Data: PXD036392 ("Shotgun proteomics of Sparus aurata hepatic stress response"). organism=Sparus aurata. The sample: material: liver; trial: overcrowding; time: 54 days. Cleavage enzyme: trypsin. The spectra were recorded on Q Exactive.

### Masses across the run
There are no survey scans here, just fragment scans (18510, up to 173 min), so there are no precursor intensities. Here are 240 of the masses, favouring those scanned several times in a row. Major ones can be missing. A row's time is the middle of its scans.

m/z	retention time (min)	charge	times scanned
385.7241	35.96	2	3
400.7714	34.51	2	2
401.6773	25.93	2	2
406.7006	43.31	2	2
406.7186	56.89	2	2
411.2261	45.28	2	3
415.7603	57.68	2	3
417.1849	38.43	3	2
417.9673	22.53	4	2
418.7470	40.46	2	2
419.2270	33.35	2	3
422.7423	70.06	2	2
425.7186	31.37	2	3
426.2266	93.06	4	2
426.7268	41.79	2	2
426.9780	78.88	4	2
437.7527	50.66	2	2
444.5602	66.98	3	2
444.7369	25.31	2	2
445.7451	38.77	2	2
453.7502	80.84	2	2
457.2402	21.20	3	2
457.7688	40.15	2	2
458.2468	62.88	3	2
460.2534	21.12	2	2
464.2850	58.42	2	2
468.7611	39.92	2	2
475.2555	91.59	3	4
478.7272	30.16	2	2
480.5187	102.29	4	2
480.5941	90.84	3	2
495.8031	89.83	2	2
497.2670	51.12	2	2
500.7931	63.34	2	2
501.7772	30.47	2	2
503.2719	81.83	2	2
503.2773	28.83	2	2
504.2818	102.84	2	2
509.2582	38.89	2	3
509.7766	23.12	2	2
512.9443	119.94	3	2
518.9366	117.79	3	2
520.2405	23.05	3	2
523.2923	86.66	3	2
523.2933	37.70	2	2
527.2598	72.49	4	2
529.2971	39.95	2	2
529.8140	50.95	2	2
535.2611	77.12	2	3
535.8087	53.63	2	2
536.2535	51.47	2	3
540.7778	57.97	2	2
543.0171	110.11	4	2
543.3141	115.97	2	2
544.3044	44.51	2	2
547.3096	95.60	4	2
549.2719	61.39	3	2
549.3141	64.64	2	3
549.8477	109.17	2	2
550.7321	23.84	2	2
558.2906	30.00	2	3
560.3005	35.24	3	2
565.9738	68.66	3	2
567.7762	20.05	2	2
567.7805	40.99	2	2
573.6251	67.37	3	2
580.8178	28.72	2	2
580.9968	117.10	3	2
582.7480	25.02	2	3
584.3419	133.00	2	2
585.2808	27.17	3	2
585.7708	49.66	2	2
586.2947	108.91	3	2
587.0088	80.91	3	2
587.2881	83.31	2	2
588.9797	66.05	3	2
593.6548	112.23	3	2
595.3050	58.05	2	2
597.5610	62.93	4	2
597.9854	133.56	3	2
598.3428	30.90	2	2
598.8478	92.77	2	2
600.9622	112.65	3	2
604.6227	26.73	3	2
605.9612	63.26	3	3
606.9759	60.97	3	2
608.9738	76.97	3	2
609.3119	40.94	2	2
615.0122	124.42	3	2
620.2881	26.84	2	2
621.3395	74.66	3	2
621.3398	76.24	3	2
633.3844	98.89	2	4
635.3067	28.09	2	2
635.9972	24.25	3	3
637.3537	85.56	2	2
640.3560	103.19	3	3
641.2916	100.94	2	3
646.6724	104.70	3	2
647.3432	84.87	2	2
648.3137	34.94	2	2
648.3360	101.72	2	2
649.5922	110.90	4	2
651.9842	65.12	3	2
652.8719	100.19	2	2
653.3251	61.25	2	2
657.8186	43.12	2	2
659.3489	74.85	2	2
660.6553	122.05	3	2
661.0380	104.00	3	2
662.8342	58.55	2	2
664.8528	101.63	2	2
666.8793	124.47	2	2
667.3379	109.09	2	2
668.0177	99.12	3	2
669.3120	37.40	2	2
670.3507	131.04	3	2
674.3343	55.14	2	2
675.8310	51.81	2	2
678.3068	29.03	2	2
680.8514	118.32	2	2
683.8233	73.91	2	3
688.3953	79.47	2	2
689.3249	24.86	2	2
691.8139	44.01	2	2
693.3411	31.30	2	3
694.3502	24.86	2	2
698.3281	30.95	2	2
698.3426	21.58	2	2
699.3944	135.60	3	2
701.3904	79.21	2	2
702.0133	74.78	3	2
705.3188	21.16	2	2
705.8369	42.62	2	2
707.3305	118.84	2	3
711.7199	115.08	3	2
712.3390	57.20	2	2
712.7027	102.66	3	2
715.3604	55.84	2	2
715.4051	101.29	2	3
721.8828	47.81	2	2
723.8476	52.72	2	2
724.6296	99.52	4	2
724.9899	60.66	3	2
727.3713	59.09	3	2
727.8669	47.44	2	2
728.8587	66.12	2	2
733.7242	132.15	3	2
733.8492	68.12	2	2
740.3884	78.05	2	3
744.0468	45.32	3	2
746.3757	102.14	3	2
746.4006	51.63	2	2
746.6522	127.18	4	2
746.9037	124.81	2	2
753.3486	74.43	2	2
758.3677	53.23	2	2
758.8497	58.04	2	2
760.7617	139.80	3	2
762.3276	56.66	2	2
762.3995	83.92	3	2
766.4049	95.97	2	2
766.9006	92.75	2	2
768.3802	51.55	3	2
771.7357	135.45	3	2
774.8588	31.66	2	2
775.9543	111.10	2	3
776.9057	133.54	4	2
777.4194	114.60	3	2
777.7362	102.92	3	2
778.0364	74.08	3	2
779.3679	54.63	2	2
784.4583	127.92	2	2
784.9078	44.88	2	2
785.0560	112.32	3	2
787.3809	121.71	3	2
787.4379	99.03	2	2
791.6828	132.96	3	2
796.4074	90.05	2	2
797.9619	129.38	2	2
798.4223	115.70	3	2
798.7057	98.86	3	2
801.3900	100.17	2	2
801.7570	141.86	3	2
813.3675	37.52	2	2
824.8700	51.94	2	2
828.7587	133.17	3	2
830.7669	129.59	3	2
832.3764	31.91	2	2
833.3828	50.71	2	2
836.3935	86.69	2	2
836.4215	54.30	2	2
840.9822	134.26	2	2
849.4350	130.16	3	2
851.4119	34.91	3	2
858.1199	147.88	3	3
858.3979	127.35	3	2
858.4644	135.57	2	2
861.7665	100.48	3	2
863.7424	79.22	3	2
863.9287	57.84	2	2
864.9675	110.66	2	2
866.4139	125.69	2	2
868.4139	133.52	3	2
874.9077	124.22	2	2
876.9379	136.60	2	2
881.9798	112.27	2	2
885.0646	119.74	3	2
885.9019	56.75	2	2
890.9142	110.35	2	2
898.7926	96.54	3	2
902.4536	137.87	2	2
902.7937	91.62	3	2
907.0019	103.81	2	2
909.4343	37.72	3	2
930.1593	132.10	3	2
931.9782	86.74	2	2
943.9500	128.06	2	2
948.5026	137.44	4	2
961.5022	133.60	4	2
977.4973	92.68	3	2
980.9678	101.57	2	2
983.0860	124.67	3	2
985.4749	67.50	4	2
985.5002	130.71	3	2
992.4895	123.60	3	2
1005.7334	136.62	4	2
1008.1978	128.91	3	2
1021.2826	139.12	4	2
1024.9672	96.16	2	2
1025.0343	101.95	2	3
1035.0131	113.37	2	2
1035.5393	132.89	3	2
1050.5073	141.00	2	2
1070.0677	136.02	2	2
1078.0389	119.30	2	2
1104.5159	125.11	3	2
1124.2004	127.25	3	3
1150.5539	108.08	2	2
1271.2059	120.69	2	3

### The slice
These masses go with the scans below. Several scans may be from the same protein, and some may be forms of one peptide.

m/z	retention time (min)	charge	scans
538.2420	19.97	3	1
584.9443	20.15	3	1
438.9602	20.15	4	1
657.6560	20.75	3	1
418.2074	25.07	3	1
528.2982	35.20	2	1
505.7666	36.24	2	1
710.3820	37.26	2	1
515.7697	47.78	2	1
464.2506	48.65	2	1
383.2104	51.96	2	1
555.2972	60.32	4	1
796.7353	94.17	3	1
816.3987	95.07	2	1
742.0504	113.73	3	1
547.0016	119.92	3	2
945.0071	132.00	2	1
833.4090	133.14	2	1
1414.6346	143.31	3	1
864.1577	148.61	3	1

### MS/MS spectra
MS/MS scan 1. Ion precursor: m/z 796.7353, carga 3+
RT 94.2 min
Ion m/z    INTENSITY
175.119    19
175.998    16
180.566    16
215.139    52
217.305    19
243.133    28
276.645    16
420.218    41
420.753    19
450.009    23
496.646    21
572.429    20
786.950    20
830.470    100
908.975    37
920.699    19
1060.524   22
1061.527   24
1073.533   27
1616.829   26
Potential peptides:
1. ELVDDSINNVTKDDPSLITSGR (high)
Peak annotations: y8 = 830.470; a2 = 215.139; y4 = 420.218; y17++ = 908.975; b2 = 243.133; y20++ = 1073.533; y15 = 1616.829; y10 13C = 1061.527; y10 = 1060.524; y1 = 175.119

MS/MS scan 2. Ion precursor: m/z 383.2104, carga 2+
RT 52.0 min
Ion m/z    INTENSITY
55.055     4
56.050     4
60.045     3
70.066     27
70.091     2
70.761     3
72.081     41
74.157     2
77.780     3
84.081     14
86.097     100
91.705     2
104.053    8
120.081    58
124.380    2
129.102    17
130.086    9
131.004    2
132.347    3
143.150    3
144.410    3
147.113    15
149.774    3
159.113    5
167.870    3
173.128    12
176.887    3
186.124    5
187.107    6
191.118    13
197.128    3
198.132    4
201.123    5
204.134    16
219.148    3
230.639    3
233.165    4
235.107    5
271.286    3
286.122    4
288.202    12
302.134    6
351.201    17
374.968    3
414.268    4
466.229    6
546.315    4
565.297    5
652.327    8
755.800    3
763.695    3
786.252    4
Potential peptides:
1. LSVDFGK (very high)
Peak annotations: immonium L/I = 86.097; immonium F = 120.081; immonium V = 72.081; y1-H2O = 129.102; y3 = 351.201; y2 = 204.134; y1 = 147.113; immonium K-NH3 = 84.081; a2 = 173.128; y1-NH3 = 130.086; y6 = 652.327; int(SVD) = 302.134; y4 = 466.229; y2-NH3 = 187.107; y2-H2O = 186.124; y5 = 565.297; b2 = 201.123; immonium S = 60.045

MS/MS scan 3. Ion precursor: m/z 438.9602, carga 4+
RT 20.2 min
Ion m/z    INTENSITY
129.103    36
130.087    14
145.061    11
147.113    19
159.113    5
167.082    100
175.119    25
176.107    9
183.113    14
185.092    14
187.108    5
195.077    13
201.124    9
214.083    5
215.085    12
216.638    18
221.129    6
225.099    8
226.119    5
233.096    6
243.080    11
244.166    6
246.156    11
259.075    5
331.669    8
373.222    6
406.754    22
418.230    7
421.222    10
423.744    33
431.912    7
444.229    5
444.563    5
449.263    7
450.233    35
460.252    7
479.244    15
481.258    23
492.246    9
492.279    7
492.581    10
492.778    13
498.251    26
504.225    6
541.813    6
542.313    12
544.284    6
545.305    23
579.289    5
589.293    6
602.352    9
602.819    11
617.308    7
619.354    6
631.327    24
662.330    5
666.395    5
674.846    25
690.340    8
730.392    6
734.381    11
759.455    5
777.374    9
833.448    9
Potential peptides:
1. EMGSSGDKDTALETRR (very high)
Peak annotations: y12+++ = 450.233; y7++ = 423.744; y14+++ = 498.251; y1 = 175.119; y12++ = 674.846; y11++ = 631.327; y8++ = 481.258; y9++ = 545.305; y3++ = 216.638; y13+++ = 479.244; b2-H2O = 243.080; y10++ = 602.819; y11+++ = 421.222; y6++ = 373.222; a2 = 233.096; y4-NH3 = 544.284

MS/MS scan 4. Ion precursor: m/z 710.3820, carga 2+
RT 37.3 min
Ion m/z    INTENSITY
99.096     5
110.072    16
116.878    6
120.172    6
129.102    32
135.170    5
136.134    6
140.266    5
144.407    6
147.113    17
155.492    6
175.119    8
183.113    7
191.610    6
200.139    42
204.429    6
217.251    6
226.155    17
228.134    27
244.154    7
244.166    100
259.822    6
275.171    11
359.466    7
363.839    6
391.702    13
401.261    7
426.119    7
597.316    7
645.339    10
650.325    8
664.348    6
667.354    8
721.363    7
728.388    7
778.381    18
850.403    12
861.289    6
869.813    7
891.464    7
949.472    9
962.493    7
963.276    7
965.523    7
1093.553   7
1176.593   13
Potential peptides:
1. NIVEGHQIAVDPK (very high)
Peak annotations: y2 = 244.166; a2 = 200.139; y1-H2O = 129.102; b2 = 228.134; b7 = 778.381; y2-H2O = 226.155; y1 = 147.113; immonium H = 110.072; b11 = 1176.593; b6 = 650.325; y10 = 1093.553; b9 = 962.493; b8 = 891.464

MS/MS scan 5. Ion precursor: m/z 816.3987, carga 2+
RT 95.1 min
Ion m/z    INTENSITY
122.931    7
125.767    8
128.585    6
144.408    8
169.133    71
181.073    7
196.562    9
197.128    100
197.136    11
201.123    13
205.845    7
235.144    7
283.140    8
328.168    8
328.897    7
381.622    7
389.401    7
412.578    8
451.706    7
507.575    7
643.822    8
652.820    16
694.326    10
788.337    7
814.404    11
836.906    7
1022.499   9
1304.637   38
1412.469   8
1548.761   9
Potential peptides:
1. PVMPGQSLQTEMWK (moderate)
Peak annotations: b2 = 197.128; a2 = 169.133; y11 = 1304.637; y11++ = 652.820; int(SL) = 201.123; y5 = 694.326; y8 = 1022.499; int(PGQ) = 283.140; b3 = 328.168; y11-H2O++ = 643.822

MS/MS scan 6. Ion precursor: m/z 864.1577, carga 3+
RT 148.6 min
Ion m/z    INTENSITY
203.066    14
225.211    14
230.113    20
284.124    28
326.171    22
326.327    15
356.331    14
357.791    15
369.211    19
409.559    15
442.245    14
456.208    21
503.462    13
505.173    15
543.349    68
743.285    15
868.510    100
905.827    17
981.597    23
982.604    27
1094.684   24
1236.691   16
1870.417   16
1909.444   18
Potential peptides:
1. SDASIAIEIVTPEGIILPLDPVSLK (low)
Peak annotations: y8 = 868.510; y5 = 543.349; int(PEG) = 284.124; y9 13C = 982.604; y10 = 1094.684; y9 = 981.597; int(PLD) = 326.171; b5-H2O = 456.208; b2 = 203.066

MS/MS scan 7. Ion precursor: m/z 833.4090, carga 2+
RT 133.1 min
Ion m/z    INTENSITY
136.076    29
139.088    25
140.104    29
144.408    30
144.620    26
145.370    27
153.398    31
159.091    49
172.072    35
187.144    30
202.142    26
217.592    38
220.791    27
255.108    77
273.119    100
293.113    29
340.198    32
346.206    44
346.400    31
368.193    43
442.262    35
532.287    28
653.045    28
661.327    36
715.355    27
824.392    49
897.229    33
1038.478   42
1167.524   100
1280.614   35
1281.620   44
Potential peptides: no reliable match

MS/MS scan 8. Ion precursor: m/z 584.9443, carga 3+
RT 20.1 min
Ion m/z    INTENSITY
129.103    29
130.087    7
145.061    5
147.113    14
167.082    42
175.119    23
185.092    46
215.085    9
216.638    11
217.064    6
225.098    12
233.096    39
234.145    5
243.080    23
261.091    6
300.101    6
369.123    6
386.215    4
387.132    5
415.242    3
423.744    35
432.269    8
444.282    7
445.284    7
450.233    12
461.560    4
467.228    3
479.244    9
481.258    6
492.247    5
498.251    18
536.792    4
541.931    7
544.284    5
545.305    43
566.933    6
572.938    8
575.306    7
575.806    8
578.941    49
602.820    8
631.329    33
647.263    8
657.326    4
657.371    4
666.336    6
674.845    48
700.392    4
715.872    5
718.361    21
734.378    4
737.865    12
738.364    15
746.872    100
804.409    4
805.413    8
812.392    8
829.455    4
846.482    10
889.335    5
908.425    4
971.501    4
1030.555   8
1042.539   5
Same neutral mass as scan 3, in a different charge state and at about the same time. The peaks in common include that scan's y7++, y8++, y9++, y10++, y11++, y12++, y13+++ and y14+++.
Potential peptides:
1. EMGSSGDKDTALETRR (very high)
Peak annotations: y14++ = 746.872; precursor-H2O+++ = 578.941; y12++ = 674.845; y9++ = 545.305; a2 = 233.096; y7++ = 423.744; y11++ = 631.329; b2-H2O = 243.080; y1 = 175.119; y13++ = 718.361; y14+++ = 498.251; y14-NH3++ = 738.364; y14-H2O++ = 737.865; y3++ = 216.638; y7 = 846.482; y13+++ = 479.244; y10++ = 602.820; y15++ = 812.392; y3 = 432.269; y15+++ = 541.931; b3-H2O = 300.101; y8++ = 481.258; y12-NH3++ = 666.336; b2 = 261.091; b9-H2O = 889.335; int(GS) = 145.061; b4-H2O = 387.132; y4-NH3 = 544.284; y7-NH3 = 829.455; y9-NH3++ = 536.792; y5-NH3 = 657.371; y3-NH3 = 415.242

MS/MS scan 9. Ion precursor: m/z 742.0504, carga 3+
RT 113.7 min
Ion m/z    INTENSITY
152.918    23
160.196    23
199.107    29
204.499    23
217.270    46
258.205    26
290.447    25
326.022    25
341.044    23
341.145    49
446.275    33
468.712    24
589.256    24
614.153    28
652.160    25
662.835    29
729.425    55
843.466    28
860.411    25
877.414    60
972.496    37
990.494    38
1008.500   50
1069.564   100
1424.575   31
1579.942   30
Potential peptides:
1. EQLAHSQTLFPENPSVWLK (high)
Peak annotations: y9 = 1069.564; b8-H2O = 877.414; y6 = 729.425; b9 = 1008.500; int(PEN) = 341.145; b9-H2O = 990.494; y8 = 972.496; y3 = 446.275; y7 = 843.466

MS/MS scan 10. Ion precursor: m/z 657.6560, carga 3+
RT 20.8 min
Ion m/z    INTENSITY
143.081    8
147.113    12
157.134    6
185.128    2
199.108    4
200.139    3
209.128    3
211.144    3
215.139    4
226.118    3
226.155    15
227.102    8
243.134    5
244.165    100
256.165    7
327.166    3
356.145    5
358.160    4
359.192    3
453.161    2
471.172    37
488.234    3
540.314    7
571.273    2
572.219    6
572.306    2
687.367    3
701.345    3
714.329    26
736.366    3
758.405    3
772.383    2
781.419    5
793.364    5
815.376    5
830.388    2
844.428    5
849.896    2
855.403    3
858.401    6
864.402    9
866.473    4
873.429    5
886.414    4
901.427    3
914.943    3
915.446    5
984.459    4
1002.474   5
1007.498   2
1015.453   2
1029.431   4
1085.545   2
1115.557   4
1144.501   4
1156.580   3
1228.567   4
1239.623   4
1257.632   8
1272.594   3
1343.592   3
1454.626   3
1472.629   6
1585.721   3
Potential peptides:
1. AAIEDAKKEEATPEEDPK (very high)
Peak annotations: y2 = 244.165; int(PEED) = 471.172; y6 = 714.329; y2-H2O = 226.155; y1 = 147.113; b16++ = 864.402; b12 = 1257.632; int(PE) = 227.102; b2 = 143.081; b3 = 256.165; y15++ = 858.401; int(AI-CO) = 157.134; y7 = 815.376; int(IE) = 243.134; y16++ 13C = 915.446; int(PEE) = 356.145; y8 = 886.414; int(IE-CO) = 215.139; y10 = 1144.501; int(TP) = 199.108; b12-H2O = 1239.623; int(IED) = 358.160; y11 = 1272.594; y4 = 488.234; b16-H2O++ = 855.403; int(AK) = 200.139; y13++ = 736.366; y16++ = 914.943; y3 = 359.192; b11 = 1156.580; y9 = 1015.453; int(AI) = 185.128; b6 = 571.273; b10 = 1085.545

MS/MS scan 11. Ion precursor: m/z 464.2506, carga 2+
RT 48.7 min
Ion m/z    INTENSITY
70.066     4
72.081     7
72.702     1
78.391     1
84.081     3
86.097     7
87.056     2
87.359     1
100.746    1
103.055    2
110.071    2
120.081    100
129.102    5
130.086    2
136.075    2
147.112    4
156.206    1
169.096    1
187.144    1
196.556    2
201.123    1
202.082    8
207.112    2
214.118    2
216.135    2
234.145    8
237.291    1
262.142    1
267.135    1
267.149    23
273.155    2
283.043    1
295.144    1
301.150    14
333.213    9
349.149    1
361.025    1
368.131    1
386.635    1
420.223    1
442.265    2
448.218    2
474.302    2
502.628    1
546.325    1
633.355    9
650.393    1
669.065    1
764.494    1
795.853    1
Potential peptides:
1. FFSNVVSK (very high)
Peak annotations: immonium F = 120.081; a2 = 267.149; int(SNV) = 301.150; y3 = 333.213; y6 = 633.355; int(SN) = 202.082; y2 = 234.145; immonium V = 72.081; y1-H2O = 129.102; y1 = 147.112; immonium K-NH3 = 84.081; y1-NH3 = 130.086; int(NV) = 214.118; int(FSNV) = 448.218; immonium N = 87.056; y2-H2O = 216.135; b2 = 295.144; y5 = 546.325; int(FSN) = 349.149

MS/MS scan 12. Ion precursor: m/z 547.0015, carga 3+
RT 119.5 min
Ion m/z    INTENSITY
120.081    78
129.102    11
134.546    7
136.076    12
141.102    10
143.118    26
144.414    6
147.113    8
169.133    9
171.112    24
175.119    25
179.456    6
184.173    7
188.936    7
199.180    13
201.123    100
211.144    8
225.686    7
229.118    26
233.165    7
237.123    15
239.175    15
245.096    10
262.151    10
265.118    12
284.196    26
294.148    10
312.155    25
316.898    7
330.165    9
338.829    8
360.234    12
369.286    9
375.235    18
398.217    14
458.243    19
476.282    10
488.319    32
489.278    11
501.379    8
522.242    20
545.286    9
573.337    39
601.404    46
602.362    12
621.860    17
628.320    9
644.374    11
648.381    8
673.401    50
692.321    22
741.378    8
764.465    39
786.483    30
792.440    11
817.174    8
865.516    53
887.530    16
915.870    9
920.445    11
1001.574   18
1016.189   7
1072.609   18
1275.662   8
Potential peptides:
1. LGLLGLANTLAIEGRK (very high)
Peak annotations: y6 = 673.401; y7 = 786.483; a2 = 143.118; b3 = 284.196; b2 = 171.112; y10 = 1072.609; y9 = 1001.574; y12++ = 621.860; y8 = 887.530; y3 = 360.234; y5 = 602.362; y4 = 489.278; y1-H2O = 129.102; y1 = 147.113
Apparently also in the isolation window: DITYLILSR/2 at m/z 547.32, with y1 = 175.119; b2 = 229.118; y2 = 262.151; b3 = 330.165; y3 = 375.235; y4 = 488.319; y5 = 601.404; y6 = 764.465; y7 = 865.516

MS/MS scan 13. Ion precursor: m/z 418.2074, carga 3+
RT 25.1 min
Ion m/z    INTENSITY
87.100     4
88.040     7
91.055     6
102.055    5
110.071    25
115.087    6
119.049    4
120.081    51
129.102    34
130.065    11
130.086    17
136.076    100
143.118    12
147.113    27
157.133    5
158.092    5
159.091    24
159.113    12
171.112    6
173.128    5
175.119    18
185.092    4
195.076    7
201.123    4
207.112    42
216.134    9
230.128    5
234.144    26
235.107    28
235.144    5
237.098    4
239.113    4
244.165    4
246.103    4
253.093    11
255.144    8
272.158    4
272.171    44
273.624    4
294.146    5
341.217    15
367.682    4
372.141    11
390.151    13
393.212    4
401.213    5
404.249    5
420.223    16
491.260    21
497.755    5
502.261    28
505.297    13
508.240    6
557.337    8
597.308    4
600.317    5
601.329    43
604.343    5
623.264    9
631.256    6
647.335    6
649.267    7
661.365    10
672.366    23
Potential peptides:
1. DHHTTGLAWSK (very high)
Peak annotations: y1-H2O = 129.102; y1 = 147.113; y2 = 234.144; immonium H = 110.071; immonium W = 159.091; y4 = 491.260; y1-NH3 = 130.086; y3 = 420.223; b3 = 390.151; b3-H2O = 372.141; b2 = 253.093; y6 = 661.365; y2-H2O = 216.134; b6 = 649.267; a1 = 88.040; b6-H2O = 631.256; y5 = 604.343; b4-H2O++ = 237.098; int(TGL) = 272.158; b4++ = 246.103

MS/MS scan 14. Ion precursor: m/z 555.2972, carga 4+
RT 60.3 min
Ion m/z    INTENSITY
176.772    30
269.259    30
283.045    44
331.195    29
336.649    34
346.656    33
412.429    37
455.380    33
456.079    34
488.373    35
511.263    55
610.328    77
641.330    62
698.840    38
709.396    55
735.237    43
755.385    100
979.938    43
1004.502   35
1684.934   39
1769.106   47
Potential peptides:
1. RAPDAVVIDSTTRDQAALYR (high)
Peak annotations: y13++ = 755.385; b6 = 610.328; y11++ = 641.330; b7 = 709.396; b5 = 511.263; y12++ = 698.840

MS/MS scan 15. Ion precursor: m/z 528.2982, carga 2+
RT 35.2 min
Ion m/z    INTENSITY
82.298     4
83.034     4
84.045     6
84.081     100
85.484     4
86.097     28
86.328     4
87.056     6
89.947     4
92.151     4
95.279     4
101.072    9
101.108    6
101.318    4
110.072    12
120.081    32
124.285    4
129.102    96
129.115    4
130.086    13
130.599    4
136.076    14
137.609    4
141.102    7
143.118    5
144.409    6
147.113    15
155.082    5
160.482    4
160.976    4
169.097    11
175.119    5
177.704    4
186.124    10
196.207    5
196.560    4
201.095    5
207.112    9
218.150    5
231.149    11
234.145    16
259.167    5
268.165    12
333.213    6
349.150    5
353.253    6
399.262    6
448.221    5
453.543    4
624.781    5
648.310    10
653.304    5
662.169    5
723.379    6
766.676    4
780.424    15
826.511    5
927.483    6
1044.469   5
Against scan 11, the neutral mass is about 128.10 Da heavier. Shared peaks include scan 11's y1, y2 and y3.
Potential peptides:
1. KFFSNVVSK (very high)
Peak annotations: immonium K-NH3 = 84.081; y1-H2O = 129.102; immonium F = 120.081; y2 = 234.145; y1 = 147.113; y7 = 780.424; y1-NH3 = 130.086; immonium N = 87.056; y3 = 333.213; a1 = 101.108; b6 = 723.379; y8 = 927.483

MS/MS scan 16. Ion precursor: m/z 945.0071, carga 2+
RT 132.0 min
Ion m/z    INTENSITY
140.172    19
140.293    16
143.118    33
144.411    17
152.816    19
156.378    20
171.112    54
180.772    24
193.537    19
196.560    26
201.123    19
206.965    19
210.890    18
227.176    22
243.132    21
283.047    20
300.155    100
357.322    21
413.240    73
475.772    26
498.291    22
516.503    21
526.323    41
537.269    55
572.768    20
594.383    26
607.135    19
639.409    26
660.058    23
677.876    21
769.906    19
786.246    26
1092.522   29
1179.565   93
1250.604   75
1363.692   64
Potential peptides:
1. AVELLLASNEIAQSMTAK (high)
Peak annotations: b3 = 300.155; y11 = 1179.565; y12 = 1250.604; b4 = 413.240; y13 = 1363.692; y5 = 537.269; b2 = 171.112; b5 = 526.323; a2 = 143.118; b6 = 639.409; int(LL) = 227.176; int(EL) = 243.132; y2-NH3 = 201.123

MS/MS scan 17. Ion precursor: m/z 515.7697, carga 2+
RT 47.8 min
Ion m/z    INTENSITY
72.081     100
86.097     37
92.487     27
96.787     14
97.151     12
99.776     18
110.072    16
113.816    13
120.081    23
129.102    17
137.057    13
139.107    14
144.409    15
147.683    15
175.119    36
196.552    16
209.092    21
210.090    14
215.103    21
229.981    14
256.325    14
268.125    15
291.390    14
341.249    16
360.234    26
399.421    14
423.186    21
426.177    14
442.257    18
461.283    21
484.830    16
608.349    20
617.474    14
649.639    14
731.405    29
Potential peptides:
1. [-17.0265]-QPVDFTGKR (very high)
Peak annotations: immonium V = 72.081; y1 = 175.119; y3 = 360.234; immonium F = 120.081; b2 = 209.092; y4 = 461.283; b4 = 423.186; y5 = 608.349

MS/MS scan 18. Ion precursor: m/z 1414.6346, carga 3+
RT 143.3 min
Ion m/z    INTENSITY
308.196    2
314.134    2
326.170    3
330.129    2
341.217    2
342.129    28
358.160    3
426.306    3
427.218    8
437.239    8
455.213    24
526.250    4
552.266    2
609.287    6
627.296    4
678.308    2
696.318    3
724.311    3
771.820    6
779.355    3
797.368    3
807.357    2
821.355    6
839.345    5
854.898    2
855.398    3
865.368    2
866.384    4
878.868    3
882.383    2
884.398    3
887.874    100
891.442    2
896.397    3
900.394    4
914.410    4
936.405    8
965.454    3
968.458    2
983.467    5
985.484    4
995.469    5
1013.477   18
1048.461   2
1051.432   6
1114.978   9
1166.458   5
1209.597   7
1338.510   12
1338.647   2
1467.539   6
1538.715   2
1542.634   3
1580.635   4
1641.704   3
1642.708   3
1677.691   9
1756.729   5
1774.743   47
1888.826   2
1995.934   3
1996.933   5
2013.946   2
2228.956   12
Potential peptides:
1. LGLGIDDDDVPVEEATSTSVPDEIPPLEGDDDASRMEEVD (high)
Peak annotations: y16++ = 887.874; y16 = 1774.743; int(PDE) = 342.129; int(PVEE) = 455.213; b10 = 1013.477; y12 = 1338.510; y20 = 2228.956; y15 = 1677.691; y20++ = 1114.978; int(EIPP) = 437.239; y8 = 936.405; b12 = 1209.597; int(PPLEGD) = 609.287; y9 = 1051.432; y13 = 1467.539; y15++ = 839.345; b10-H2O = 995.469; b20-H2O 13C = 1996.933; y16-H2O = 1756.729; y10 = 1166.458; int(PVEEA) = 526.250; int(PVEEAT) = 627.296; a10 = 985.484; b9 = 914.410; y14 = 1580.635; y16-H2O++ = 878.868; b9-H2O = 896.397; b20-H2O = 1995.934; int(VEE) = 358.160; int(PVE) = 326.170; y7 = 865.368; b20 = 2013.946; int(IPP) = 308.196; b15 = 1538.715; b13 = 1338.647; b4 = 341.217; int(PDEIP) = 552.266; int(DDV) = 330.129

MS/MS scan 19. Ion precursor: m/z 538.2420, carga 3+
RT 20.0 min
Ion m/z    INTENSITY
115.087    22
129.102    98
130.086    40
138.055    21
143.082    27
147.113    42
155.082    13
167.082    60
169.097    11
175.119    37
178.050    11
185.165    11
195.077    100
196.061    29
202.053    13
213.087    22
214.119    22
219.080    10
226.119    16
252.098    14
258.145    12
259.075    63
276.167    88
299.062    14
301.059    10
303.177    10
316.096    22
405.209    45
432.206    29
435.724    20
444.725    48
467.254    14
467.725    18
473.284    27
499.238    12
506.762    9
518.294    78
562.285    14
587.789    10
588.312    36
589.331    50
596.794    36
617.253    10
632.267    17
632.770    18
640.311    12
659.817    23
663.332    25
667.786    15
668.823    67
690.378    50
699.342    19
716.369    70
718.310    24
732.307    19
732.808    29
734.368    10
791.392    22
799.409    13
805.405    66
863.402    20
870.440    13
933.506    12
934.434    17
Potential peptides:
1. EM[+15.9949]GSSGDKDTALETR (very high)
Peak annotations: y2 = 276.167; y4 = 518.294; y13++ = 668.823; y7 = 805.405; b2-H2O = 259.075; y5 = 589.331; y6 = 690.378; y3 = 405.209; y1 = 175.119; y11++ = 596.794; y13-H2O++ = 659.817; b3-H2O = 316.096; b2-CH4SO = 213.087; y8++ = 467.254; y12++ = 640.311; y8 = 933.506; y11-H2O++ = 587.789
Apparently also in the isolation window: AAAM[+15.9949]QDGLQR/2 at m/z 538.76, with b2 = 143.082; b3 = 214.119; y2 = 303.177; y4 = 473.284; y5 = 588.312; y6 = 716.369; y7 = 863.402

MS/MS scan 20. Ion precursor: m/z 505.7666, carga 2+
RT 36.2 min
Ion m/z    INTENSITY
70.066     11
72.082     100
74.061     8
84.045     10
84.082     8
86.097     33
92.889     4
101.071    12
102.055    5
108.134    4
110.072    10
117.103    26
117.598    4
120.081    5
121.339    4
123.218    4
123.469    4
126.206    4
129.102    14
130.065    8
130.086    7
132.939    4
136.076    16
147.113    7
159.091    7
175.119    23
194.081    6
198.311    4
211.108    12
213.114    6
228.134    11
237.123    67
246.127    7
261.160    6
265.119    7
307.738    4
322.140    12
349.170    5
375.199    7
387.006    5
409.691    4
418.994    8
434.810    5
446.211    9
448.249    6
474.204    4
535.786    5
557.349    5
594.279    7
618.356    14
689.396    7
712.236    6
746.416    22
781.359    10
Potential peptides:
1. TYGAGLSSVR (very high)
Peak annotations: immonium V = 72.082; a2 = 237.123; immonium L/I = 86.097; y1 = 175.119; y8 = 746.416; immonium Y = 136.076; y6 = 618.356; b3 = 322.140; a1 = 74.061; y7 = 689.396; b2 = 265.119; y4 = 448.249

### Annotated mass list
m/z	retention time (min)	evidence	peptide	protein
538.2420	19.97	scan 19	EM[+15.9949]GSSGDKDTALETR	ATIC
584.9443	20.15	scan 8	EMGSSGDKDTALETRR	ATIC
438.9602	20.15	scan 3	EMGSSGDKDTALETRR	ATIC
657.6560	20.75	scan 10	AAIEDAKKEEATPEEDPK	nap1l4a
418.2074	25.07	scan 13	DHHTTGLAWSK	CAP1
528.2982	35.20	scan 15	KFFSNVVSK	ATIC
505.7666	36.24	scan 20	TYGAGLSSVR	GCAT
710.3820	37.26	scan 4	NIVEGHQIAVDPK	Zgc:136493 (A0A671TRR3)
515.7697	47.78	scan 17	[-17.0265]-QPVDFTGKR	Protein disulfide-isomerase (A0A671XF93)
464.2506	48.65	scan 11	FFSNVVSK	ATIC
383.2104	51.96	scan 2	LSVDFGK	TUBA4A
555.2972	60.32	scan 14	RAPDAVVIDSTTRDQAALYR	HSD17B4
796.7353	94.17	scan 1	ELVDDSINNVTKDDPSLITSGR	PCMT1
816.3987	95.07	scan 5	PVMPGQSLQTEMWK (uncertain)	HSD17B4, if the peptide is right
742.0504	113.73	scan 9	EQLAHSQTLFPENPSVWLK	TMEM214
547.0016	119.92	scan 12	LGLLGLANTLAIEGRK	HSD17B4
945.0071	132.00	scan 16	AVELLLASNEIAQSMTAK	GCAT
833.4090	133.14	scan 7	unassigned	-
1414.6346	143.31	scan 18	LGLGIDDDDVPVEEATSTSVPDEIPPLEGDDDASRMEEVD	HSP90AB1
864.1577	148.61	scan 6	SDASIAIEIVTPEGIILPLDPVSLK (uncertain)	Complement C3-like (A0A671YQN5), if the peptide is right

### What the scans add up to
- Scans 3, 8, 11, 15 and 19: 4 peptides of Bifunctional purine biosynthesis protein ATIC (ATIC, A0A671WYC6). These scans cover residues 157-172 and 398-406 of its 591 residues.
- Scans 12 and 14: 2 peptides of Peroxisomal multifunctional enzyme type 2 (HSD17B4, A0A671UV56). These scans cover residues 167-182 and 486-505 of its 735 residues. Scan 5 may belong here too.
- Scans 16 and 20: 2 peptides of 2-amino-3-ketobutyrate coenzyme A ligase, mitochondrial (GCAT, A0A671YMF8). These scans cover residues 100-109 and 315-332 of its 425 residues.